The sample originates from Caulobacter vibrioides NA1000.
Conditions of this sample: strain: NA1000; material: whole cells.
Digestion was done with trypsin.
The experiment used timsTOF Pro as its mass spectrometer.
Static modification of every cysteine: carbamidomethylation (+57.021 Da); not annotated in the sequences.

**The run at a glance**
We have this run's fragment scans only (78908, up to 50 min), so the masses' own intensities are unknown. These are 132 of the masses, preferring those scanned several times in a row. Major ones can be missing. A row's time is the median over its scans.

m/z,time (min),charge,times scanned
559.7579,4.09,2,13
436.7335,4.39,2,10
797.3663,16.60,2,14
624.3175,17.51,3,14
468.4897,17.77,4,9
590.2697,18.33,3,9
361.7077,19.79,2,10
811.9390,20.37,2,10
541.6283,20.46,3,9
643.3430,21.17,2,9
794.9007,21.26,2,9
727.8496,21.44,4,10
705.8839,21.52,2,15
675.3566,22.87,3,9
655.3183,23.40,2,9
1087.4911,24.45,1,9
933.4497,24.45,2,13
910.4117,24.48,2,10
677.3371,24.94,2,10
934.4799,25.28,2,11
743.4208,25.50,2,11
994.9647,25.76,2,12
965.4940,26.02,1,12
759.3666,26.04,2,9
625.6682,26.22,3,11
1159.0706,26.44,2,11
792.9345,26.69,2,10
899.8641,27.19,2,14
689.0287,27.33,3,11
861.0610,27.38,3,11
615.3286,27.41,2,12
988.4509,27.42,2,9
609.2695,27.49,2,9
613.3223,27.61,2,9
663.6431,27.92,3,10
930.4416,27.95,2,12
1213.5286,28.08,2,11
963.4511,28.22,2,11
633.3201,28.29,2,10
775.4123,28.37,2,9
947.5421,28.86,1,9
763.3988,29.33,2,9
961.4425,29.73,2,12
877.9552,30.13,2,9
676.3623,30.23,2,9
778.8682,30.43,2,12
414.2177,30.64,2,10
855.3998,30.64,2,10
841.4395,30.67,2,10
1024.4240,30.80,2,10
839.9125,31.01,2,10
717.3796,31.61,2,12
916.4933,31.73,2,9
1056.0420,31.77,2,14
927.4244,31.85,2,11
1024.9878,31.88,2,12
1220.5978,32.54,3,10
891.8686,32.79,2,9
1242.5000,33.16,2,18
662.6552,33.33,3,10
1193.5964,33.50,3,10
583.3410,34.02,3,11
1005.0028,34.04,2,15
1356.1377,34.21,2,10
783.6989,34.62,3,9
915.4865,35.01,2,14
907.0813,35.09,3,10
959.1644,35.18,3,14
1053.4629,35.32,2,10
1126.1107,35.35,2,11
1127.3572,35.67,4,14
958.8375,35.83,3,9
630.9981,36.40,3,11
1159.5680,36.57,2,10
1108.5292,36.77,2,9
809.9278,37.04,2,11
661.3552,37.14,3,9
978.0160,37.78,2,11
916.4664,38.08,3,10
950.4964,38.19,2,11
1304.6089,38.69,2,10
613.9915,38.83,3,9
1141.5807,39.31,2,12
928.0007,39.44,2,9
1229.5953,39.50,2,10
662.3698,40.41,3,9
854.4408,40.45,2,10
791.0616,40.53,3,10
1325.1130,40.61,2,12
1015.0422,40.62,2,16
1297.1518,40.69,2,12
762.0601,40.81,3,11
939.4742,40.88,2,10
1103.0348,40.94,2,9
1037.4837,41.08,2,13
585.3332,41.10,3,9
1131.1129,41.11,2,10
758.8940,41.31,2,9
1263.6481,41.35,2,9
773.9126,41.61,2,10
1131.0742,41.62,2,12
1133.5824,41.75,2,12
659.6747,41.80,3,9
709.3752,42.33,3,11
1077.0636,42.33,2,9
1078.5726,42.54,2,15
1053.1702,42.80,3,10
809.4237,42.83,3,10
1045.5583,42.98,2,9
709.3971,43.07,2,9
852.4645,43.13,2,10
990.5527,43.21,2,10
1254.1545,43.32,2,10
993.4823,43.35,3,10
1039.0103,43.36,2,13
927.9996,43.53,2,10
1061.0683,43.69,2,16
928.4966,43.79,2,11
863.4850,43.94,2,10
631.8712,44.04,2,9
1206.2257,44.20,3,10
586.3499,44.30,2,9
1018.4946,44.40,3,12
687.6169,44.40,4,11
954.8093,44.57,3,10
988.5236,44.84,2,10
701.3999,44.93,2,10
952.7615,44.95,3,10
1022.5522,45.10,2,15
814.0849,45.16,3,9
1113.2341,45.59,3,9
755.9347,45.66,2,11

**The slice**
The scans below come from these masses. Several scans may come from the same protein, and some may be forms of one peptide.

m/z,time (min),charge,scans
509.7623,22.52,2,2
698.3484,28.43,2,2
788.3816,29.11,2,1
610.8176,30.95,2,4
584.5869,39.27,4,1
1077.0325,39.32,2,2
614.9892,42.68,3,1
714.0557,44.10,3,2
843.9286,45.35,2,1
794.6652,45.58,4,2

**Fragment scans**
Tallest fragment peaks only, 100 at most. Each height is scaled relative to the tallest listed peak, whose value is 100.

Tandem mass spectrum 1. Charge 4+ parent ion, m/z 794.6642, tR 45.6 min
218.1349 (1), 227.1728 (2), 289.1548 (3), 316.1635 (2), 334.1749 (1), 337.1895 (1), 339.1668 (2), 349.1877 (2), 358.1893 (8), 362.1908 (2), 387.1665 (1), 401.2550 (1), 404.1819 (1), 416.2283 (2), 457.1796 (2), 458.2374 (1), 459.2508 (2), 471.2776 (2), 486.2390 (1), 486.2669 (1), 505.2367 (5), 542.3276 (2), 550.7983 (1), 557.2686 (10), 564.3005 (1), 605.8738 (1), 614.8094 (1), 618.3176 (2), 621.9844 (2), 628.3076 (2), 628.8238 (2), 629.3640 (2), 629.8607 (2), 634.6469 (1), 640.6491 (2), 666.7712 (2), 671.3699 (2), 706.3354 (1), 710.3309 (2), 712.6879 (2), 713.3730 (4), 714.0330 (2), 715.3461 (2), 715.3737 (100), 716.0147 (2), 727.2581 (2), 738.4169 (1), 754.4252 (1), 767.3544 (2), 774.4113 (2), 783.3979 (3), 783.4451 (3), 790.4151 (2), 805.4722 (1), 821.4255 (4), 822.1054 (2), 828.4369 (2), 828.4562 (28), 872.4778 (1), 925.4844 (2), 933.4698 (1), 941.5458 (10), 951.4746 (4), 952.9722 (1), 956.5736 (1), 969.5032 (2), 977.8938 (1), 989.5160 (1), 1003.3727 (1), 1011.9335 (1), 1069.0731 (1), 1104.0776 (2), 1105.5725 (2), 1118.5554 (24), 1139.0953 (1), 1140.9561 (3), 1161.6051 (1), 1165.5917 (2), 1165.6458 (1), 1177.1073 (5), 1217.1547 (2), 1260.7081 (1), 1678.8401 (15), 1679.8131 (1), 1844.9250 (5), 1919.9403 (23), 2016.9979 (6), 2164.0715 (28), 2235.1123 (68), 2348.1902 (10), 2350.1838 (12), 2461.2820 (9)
Ion assignments:
316.1635	int(PFA)
339.1668	int(PSGP)
349.1877	y6-18^2
358.1893	y6^2
387.1665	y3-17
404.1819	y3
471.2776	y8^2
505.2367	y4
557.2686	int(PSGPFA)
618.3176	y5
628.3076	b11^2
640.6491	b17^3
715.3737	y6
783.3979	b21^3
790.4151	p-17^4
828.4562	y7
941.5458	y8
951.4746	b17-18^2
989.5160	b9
1165.5917	b21-18^2
1678.8401	b14
1844.9250	b16-18
1919.9403	b17
2016.9979	b18
2164.0715	b19
2235.1123	b20
2348.1902	b21
2461.2820	b22
Possible identities:
- LERPHEGVAHEYFLPSGPFAILPLTDNR [0.90]
From: 2-polyprenyl-6-methoxyphenol hydroxylase (CCNA_00106, A0A0H3C4H9)

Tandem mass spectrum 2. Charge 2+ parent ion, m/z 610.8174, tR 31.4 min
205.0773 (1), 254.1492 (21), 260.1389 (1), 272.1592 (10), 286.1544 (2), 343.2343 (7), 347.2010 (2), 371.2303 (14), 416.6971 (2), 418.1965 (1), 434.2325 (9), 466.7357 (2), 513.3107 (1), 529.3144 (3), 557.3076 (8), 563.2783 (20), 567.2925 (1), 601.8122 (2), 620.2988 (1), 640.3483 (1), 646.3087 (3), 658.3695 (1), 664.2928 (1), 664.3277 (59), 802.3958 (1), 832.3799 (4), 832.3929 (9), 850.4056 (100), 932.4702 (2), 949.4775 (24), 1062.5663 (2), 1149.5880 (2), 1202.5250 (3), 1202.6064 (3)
Ion assignments:
254.1492	b3-18
272.1592	b3
286.1544	int(VW)
343.2343	a4
347.2010	y3
371.2303	b4
416.6971	y7-18^2
434.2325	y4
466.7357	y8-17^2
529.3144	a5
557.3076	b5
563.2783	y5
601.8122	p-18^2
640.3483	b6-18
646.3087	y6-18
664.3277	y6
832.3929	y7-18
850.4056	y7
949.4775	y8
1062.5663	y9
1149.5880	y10
Possible identities:
- ASLVWTESTAR [0.99]
From: 2-polyprenyl-6-methoxyphenol hydroxylase (CCNA_00106, A0A0H3C4H9)

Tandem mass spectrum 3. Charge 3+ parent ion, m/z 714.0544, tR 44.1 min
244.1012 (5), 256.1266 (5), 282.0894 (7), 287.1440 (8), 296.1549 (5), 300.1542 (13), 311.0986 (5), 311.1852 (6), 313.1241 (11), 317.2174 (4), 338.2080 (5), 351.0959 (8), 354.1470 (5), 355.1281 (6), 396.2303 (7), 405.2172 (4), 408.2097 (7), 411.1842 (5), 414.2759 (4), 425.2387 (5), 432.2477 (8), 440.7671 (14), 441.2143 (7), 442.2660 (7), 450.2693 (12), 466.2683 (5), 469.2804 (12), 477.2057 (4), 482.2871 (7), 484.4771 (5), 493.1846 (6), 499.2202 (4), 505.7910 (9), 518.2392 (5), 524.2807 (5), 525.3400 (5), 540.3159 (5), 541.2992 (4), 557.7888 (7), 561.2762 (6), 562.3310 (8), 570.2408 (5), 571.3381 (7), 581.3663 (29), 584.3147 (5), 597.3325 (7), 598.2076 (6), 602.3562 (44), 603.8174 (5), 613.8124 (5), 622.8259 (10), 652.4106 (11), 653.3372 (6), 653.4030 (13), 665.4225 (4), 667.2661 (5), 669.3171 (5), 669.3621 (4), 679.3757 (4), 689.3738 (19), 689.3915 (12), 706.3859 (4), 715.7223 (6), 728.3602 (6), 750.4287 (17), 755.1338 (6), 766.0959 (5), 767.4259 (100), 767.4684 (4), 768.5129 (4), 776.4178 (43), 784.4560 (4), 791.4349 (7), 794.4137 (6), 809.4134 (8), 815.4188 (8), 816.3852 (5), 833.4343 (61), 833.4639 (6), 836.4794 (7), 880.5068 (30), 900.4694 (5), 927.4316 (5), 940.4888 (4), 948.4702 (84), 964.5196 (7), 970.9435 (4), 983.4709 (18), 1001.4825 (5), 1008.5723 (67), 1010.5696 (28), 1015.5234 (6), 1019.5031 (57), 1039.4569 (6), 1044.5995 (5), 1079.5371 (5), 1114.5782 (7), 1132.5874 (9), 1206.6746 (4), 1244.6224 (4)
Ion assignments:
256.1266	b3
300.1542	int(LAD)
317.2174	y3
408.2097	y9-18^2
432.2477	y4
450.2693	b5-18
557.7888	y12-18^2
581.3663	b6
602.3562	y6
652.4106	b7
689.3915	y7
767.4259	b8
776.4178	y8
815.4188	y9-18
833.4343	y9
880.5068	b9
948.4702	y10
1001.4825	y11-18
1008.5723	b10
1019.5031	y11
1114.5782	y12-18
1132.5874	y12
Possible identities:
- TPGLVLADIQLADGSSGIDAVK [0.99]
From: Anti-anti sigma factor/receiver protein PhyR (phyR, A0A0H3CBZ6)

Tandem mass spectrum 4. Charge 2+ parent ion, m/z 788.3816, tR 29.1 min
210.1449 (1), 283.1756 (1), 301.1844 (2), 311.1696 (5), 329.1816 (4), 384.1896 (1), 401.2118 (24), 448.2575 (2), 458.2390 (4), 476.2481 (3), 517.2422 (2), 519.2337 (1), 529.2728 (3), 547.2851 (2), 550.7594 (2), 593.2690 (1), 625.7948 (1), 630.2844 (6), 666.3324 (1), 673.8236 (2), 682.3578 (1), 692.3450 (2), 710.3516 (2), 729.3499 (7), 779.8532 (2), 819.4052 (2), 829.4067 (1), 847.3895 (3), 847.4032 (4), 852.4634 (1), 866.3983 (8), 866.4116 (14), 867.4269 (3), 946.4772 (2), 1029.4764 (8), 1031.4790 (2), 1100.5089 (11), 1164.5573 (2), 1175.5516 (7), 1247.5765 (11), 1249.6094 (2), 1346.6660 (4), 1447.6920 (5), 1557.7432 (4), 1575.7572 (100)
Ion assignments:
301.1844	a4
311.1696	b4-18
329.1816	b4
384.1896	y3-17
401.2118	y3
448.2575	a5
458.2390	b5-18
476.2481	b5
519.2337	int(FAYH)
529.2728	b6-18
547.2851	b6
550.7594	y9^2
630.2844	y5
673.8236	y11^2
682.3578	a7
692.3450	b7-18
710.3516	b7
729.3499	y6
829.4067	b8-18
847.4032	b8
866.4116	y7
946.4772	b9
1029.4764	y8
1100.5089	y9
1175.5516	b11
1247.5765	y10
1346.6660	y11
1447.6920	y12
1575.7572	p
Possible identities:
- GATVFAYHVNDPER [0.99]
From: Glucose-1-phosphate thymidylyltransferase (CCNA_01199, A0A0H3C7C7)

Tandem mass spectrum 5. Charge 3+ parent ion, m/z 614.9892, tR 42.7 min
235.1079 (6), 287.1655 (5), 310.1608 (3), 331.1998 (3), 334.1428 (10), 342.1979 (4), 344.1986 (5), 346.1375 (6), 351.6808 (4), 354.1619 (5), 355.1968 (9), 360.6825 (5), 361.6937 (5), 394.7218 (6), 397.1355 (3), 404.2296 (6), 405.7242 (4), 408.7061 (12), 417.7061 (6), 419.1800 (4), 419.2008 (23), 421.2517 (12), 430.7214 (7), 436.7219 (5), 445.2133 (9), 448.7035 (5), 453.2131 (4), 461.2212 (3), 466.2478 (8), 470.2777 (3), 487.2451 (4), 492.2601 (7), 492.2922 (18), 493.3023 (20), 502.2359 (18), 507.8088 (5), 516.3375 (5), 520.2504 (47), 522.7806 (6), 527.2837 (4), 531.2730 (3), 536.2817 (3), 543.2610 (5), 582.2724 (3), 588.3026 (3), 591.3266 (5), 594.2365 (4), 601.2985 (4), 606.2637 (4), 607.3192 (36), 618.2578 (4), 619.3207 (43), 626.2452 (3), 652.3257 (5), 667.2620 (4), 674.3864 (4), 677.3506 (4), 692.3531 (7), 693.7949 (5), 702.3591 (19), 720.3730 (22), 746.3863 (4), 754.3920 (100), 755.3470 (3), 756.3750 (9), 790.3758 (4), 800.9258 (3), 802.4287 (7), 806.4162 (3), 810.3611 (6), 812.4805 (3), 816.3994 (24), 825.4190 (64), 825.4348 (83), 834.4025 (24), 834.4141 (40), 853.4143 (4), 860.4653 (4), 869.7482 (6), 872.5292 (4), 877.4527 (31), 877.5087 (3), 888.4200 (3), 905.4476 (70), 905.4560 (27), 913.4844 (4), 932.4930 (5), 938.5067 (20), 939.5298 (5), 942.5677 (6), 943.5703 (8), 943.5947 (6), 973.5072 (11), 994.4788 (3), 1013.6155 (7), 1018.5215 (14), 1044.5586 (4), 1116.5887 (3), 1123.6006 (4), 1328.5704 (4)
Ion assignments:
310.1608	b5^2
351.6808	b6-18^2
360.6825	b6^2
404.2296	y3-17
408.7061	b7-18^2
417.7061	b7^2
419.2008	b3
421.2517	y3
492.2922	y4
502.2359	b4-18
520.2504	b4
536.2817	b10-18^2
591.3266	a5
601.2985	b5-18
607.3192	y5
619.3207	b5
702.3591	b6-18
720.3730	b6
754.3920	y6
806.4162	a7
816.3994	b7-18
825.4190	y7
834.4141	b7
877.4527	a8
888.4200	b8-17
905.4476	b8
938.5067	y8
1018.5215	b9
1123.6006	y10
Possible identities:
- RFDTVTNALAFDAFVR [0.99]
From: 2-polyprenyl-6-methoxyphenol hydroxylase (CCNA_00106, A0A0H3C4H9)

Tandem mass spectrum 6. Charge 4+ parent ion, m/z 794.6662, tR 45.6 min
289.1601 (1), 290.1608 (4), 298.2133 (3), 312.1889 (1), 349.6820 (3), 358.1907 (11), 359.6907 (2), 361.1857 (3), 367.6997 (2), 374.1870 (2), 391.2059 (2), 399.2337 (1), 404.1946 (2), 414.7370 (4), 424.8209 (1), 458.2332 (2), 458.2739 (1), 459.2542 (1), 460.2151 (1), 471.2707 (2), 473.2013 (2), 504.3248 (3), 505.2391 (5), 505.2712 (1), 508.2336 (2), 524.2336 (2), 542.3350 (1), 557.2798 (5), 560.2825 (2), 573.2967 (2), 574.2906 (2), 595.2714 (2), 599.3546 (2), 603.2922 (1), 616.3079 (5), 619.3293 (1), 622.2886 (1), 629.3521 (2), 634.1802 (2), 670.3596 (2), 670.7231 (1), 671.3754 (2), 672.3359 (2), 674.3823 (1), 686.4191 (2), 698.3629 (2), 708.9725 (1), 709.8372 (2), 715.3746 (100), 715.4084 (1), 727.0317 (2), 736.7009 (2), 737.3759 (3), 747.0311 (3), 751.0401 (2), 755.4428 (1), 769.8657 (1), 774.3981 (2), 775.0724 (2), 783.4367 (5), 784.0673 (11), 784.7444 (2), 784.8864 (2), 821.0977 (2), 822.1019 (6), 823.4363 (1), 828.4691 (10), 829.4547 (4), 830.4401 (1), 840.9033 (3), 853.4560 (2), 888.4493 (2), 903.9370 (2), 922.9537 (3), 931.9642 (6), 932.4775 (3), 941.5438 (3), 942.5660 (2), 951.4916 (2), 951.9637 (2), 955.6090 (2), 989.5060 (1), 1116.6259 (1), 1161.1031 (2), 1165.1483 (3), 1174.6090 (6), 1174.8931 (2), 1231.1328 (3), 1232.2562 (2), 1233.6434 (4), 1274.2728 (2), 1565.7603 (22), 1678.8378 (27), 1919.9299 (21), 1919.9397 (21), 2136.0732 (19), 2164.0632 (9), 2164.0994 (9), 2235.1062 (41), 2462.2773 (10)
Same precursor as scan 1 and at about the same time. Recurring here: scan 1's b19, b20, y4, y6, y6^2, y7, y8 and y8^2.
Ion assignments:
289.1601	y2
298.2133	int(AIL)
349.6820	y6-17^2
358.1907	y6^2
399.2337	b3
404.1946	y3
414.7370	y7^2
471.2707	y8^2
505.2391	y4
542.3350	int(PFAIL)
560.2825	b14^3
616.3079	b5-17
709.8372	b12^2
715.3746	y6
821.0977	b22^3
828.4691	y7
853.4560	b23^3
888.4493	b15^2
922.9537	b16-18^2
931.9642	b16^2
941.5438	y8
951.9637	b17-17^2
989.5060	b9
1174.6090	b21^2
1231.1328	b22^2
1565.7603	b13
1678.8378	b14
1919.9397	b17
2136.0732	a19
2164.0632	b19
2235.1062	b20
Possible identities:
- LERPHEGVAHEYFLPSGPFAILPLTDNR [0.99]
From: 2-polyprenyl-6-methoxyphenol hydroxylase (CCNA_00106, A0A0H3C4H9)

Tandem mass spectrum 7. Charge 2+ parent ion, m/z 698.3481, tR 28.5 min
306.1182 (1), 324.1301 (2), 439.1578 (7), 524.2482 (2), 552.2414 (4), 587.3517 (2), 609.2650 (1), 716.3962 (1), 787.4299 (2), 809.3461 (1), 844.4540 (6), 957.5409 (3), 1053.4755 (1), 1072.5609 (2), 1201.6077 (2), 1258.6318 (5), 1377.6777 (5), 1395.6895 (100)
Ion assignments:
306.1182	b3-18
324.1301	b3
439.1578	b4
524.2482	a5
552.2414	b5
587.3517	y5
609.2650	b6
716.3962	y6
787.4299	y7
809.3461	b8
844.4540	y8
957.5409	y9
1072.5609	y10
1201.6077	y11
1258.6318	y12
1395.6895	p
Possible identities:
- HGEDIGAEAVLER [0.99]
From: 2-polyprenyl-6-methoxyphenol hydroxylase (CCNA_00106, A0A0H3C4H9)

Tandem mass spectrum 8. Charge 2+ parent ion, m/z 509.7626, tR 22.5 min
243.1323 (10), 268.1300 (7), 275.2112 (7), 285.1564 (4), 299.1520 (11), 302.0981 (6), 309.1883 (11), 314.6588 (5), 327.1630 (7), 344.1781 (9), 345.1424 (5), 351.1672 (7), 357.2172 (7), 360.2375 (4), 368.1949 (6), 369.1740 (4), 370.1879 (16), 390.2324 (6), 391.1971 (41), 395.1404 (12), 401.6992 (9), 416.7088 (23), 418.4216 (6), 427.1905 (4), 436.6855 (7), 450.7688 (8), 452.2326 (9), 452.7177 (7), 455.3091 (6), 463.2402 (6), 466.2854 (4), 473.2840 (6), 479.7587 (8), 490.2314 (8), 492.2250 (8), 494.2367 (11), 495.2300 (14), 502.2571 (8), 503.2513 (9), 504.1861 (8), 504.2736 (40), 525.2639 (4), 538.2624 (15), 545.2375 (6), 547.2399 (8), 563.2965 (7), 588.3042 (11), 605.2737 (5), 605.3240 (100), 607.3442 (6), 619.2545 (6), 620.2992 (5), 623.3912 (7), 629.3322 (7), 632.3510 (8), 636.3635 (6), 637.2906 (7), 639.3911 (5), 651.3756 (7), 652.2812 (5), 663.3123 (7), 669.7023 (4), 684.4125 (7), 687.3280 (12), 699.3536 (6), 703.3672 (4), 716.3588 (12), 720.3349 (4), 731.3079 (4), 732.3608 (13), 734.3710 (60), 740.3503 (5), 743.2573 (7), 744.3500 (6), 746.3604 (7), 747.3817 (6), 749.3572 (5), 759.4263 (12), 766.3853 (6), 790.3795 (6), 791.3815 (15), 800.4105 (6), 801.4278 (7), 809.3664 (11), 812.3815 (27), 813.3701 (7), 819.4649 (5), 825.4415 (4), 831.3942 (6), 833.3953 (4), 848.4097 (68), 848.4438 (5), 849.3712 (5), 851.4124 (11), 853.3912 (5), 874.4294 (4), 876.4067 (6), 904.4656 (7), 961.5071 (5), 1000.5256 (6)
Ion assignments:
268.1300	b3-17
285.1564	b3
345.1424	int(NET)
391.1971	y3
504.2736	y4
588.3042	y5-17
605.3240	y5
716.3588	y6-18
734.3710	y6
740.3503	b7-17
831.3942	y7-17
848.4097	y7
961.5071	y8
Possible identities:
- GLNETLESR [0.99]
From: histidine kinase (CCNA_03333, A0A0H3CD01)

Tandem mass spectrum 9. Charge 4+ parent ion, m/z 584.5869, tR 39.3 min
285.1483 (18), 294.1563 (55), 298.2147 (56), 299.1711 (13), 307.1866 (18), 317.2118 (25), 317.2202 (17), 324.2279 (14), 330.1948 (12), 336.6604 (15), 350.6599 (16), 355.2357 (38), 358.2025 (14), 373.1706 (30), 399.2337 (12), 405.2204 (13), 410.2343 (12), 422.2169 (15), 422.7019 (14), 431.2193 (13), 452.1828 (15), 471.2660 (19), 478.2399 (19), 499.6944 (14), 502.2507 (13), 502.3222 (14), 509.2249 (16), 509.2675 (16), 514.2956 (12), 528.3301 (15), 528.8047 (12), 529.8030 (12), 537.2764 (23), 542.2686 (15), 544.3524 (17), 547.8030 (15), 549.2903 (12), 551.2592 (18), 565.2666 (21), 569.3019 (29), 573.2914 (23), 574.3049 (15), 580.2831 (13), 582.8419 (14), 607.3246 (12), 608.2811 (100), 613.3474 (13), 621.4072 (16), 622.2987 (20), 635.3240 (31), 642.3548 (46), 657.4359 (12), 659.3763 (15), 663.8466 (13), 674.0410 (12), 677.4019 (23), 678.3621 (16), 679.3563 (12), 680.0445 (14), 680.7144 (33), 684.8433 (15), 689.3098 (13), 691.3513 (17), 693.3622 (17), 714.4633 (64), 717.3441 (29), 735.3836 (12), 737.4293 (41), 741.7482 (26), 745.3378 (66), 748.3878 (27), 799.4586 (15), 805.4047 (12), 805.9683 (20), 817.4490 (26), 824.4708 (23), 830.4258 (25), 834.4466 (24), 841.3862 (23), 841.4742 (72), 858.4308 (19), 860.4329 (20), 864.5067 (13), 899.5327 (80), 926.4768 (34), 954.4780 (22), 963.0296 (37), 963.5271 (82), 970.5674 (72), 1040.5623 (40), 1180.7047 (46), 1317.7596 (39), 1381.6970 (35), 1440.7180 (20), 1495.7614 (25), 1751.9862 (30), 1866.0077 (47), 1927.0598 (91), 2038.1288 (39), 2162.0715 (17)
Ion assignments:
294.1563	int(HGV)
298.2147	b3
299.1711	int(QGL)
317.2202	y3
355.2357	int(ALIG)
431.2193	int(HGVH)
544.3524	y5
569.3019	b12-18^2
642.3548	y20^3
657.4359	y6
659.3763	y13^2
680.0445	y21^3
714.4633	y7
737.4293	y15^2
805.9683	y16^2
841.4742	y17^2
899.5327	y9
963.0296	y20^2
963.5271	y20^2 M+1
970.5674	y10
1180.7047	y12
1317.7596	y13
2038.1288	y21
Possible identities:
- LALIGDAAHGVHPIAGQGLNLGLK [0.99]
From: 2-polyprenyl-6-methoxyphenol hydroxylase (CCNA_00106, A0A0H3C4H9)

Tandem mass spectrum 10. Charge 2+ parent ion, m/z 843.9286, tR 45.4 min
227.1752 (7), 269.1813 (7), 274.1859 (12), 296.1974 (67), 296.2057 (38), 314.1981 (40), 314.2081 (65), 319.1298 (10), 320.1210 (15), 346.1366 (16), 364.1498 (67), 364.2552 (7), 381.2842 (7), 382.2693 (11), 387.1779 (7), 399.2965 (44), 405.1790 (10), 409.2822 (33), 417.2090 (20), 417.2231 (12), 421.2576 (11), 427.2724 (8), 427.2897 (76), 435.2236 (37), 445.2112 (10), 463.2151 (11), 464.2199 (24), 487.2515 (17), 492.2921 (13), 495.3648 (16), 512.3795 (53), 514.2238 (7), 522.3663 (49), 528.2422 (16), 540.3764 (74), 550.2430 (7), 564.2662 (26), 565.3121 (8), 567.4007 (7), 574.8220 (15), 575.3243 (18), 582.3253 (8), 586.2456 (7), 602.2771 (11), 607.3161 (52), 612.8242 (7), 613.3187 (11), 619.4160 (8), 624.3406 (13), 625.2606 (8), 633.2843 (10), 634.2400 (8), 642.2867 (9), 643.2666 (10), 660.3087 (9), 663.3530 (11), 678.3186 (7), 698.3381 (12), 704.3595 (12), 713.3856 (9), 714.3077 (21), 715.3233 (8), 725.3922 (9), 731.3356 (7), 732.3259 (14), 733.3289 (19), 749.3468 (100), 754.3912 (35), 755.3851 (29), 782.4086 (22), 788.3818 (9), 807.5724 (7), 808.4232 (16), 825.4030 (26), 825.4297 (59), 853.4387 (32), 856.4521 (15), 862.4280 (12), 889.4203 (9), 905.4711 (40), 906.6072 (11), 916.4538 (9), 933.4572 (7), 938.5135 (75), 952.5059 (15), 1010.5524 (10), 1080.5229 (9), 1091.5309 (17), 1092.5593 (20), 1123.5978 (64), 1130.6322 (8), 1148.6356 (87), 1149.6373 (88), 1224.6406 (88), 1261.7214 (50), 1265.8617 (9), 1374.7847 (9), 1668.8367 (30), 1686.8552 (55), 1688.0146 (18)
Relative to scan 5, the neutral mass is about 156.10 Da lighter. Recurring here: scan 5's y3, y4, y5, y6, y7, y8 and y10. Shifted by that mass: that scan's b4 to 364.1498 (b3 here), b5 to 463.2151 (b4 here), b6 to 564.2662 (b5 here), b7 to 678.3186 (b6 here), b8 to 749.3468 (b7 here).
Ion assignments:
274.1859	y2
346.1366	b3-18
364.1498	b3
405.1790	int(AFDA)
421.2576	y3
435.2236	a4
445.2112	b4-18
463.2151	b4
492.2921	y4
564.2662	b5
607.3161	y5
612.8242	y11^2
660.3087	b6-18
678.3186	b6
704.3595	y13-17^2
731.3356	b7-18
732.3259	b7-17
749.3468	b7
754.3912	y6
825.4297	y7
862.4280	b8
905.4711	a9
916.4538	b9-17
933.4572	b9
938.5135	y8
1080.5229	b10
1123.5978	y10
1224.6406	y11
1686.8552	p
Possible identities:
- FDTVTNALAFDAFVR [0.99]
From: 2-polyprenyl-6-methoxyphenol hydroxylase (CCNA_00106, A0A0H3C4H9)
Looks chimeric with: LSLLLPVVAGTPAPDPK (2+, m/z 844.51): b3 314.2081, b4 427.2897, b5 540.3764, y8 782.4086, y9 853.4387, b9 906.6072, y10 952.5059, y12 1148.6356, y13 1261.7214

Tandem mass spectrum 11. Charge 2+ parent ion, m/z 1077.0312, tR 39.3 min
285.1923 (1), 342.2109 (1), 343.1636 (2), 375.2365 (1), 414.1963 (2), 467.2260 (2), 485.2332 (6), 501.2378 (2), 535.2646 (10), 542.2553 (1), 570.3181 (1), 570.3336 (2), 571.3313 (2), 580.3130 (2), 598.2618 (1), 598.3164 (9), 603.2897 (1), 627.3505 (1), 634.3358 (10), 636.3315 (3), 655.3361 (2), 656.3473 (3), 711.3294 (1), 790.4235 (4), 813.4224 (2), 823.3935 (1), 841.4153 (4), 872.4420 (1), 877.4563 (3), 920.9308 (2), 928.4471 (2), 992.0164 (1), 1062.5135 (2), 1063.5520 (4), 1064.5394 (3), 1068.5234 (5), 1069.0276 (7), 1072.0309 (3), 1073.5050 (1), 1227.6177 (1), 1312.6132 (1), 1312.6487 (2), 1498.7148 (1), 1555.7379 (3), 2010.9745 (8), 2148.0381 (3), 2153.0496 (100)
Ion assignments:
343.1636	int(GIGD)
375.2365	y3
467.2260	b6-18
485.2332	b6
535.2646	y4
580.3130	b7-18
598.3164	b7
634.3358	y5
655.3361	b8
790.4235	y7
813.4224	a9
823.3935	b9-18
841.4153	b9
877.4563	y8
920.9308	y17^2
928.4471	b10
1068.5234	p-17^2
1069.0276	p-17^2 M+1
1073.5050	b11-18
1312.6487	y12
1498.7148	y13
1555.7379	y14
2010.9745	y19
2153.0496	p
Possible identities:
- AAGIGDIGWSYGQSGVVCTVR [0.99]
From: 2-polyprenyl-6-methoxyphenol hydroxylase (CCNA_00106, A0A0H3C4H9)

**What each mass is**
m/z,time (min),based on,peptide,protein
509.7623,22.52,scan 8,GLNETLESR,histidine kinase (A0A0H3CD01)
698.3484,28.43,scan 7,HGEDIGAEAVLER,2-polyprenyl-6-methoxyphenol hydroxylase (A0A0H3C4H9)
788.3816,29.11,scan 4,GATVFAYHVNDPER,Glucose-1-phosphate thymidylyltransferase (A0A0H3C7C7)
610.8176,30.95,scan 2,ASLVWTESTAR,2-polyprenyl-6-methoxyphenol hydroxylase (A0A0H3C4H9)
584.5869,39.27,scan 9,LALIGDAAHGVHPIAGQGLNLGLK,2-polyprenyl-6-methoxyphenol hydroxylase (A0A0H3C4H9)
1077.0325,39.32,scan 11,AAGIGDIGWSYGQSGVVCTVR,2-polyprenyl-6-methoxyphenol hydroxylase (A0A0H3C4H9)
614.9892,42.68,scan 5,RFDTVTNALAFDAFVR,2-polyprenyl-6-methoxyphenol hydroxylase (A0A0H3C4H9)
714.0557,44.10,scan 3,TPGLVLADIQLADGSSGIDAVK,phyR
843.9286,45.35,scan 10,FDTVTNALAFDAFVR,2-polyprenyl-6-methoxyphenol hydroxylase (A0A0H3C4H9)
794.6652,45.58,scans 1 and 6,LERPHEGVAHEYFLPSGPFAILPLTDNR,2-polyprenyl-6-methoxyphenol hydroxylase (A0A0H3C4H9)

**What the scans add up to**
- Scans 1, 2, 5, 6, 7, 9, 10 and 11: 7 peptides of 2-polyprenyl-6-methoxyphenol hydroxylase (CCNA_00106, A0A0H3C4H9). These scans cover residues 190-249, 300-323, 338-350 and 356-371 of its 421 residues.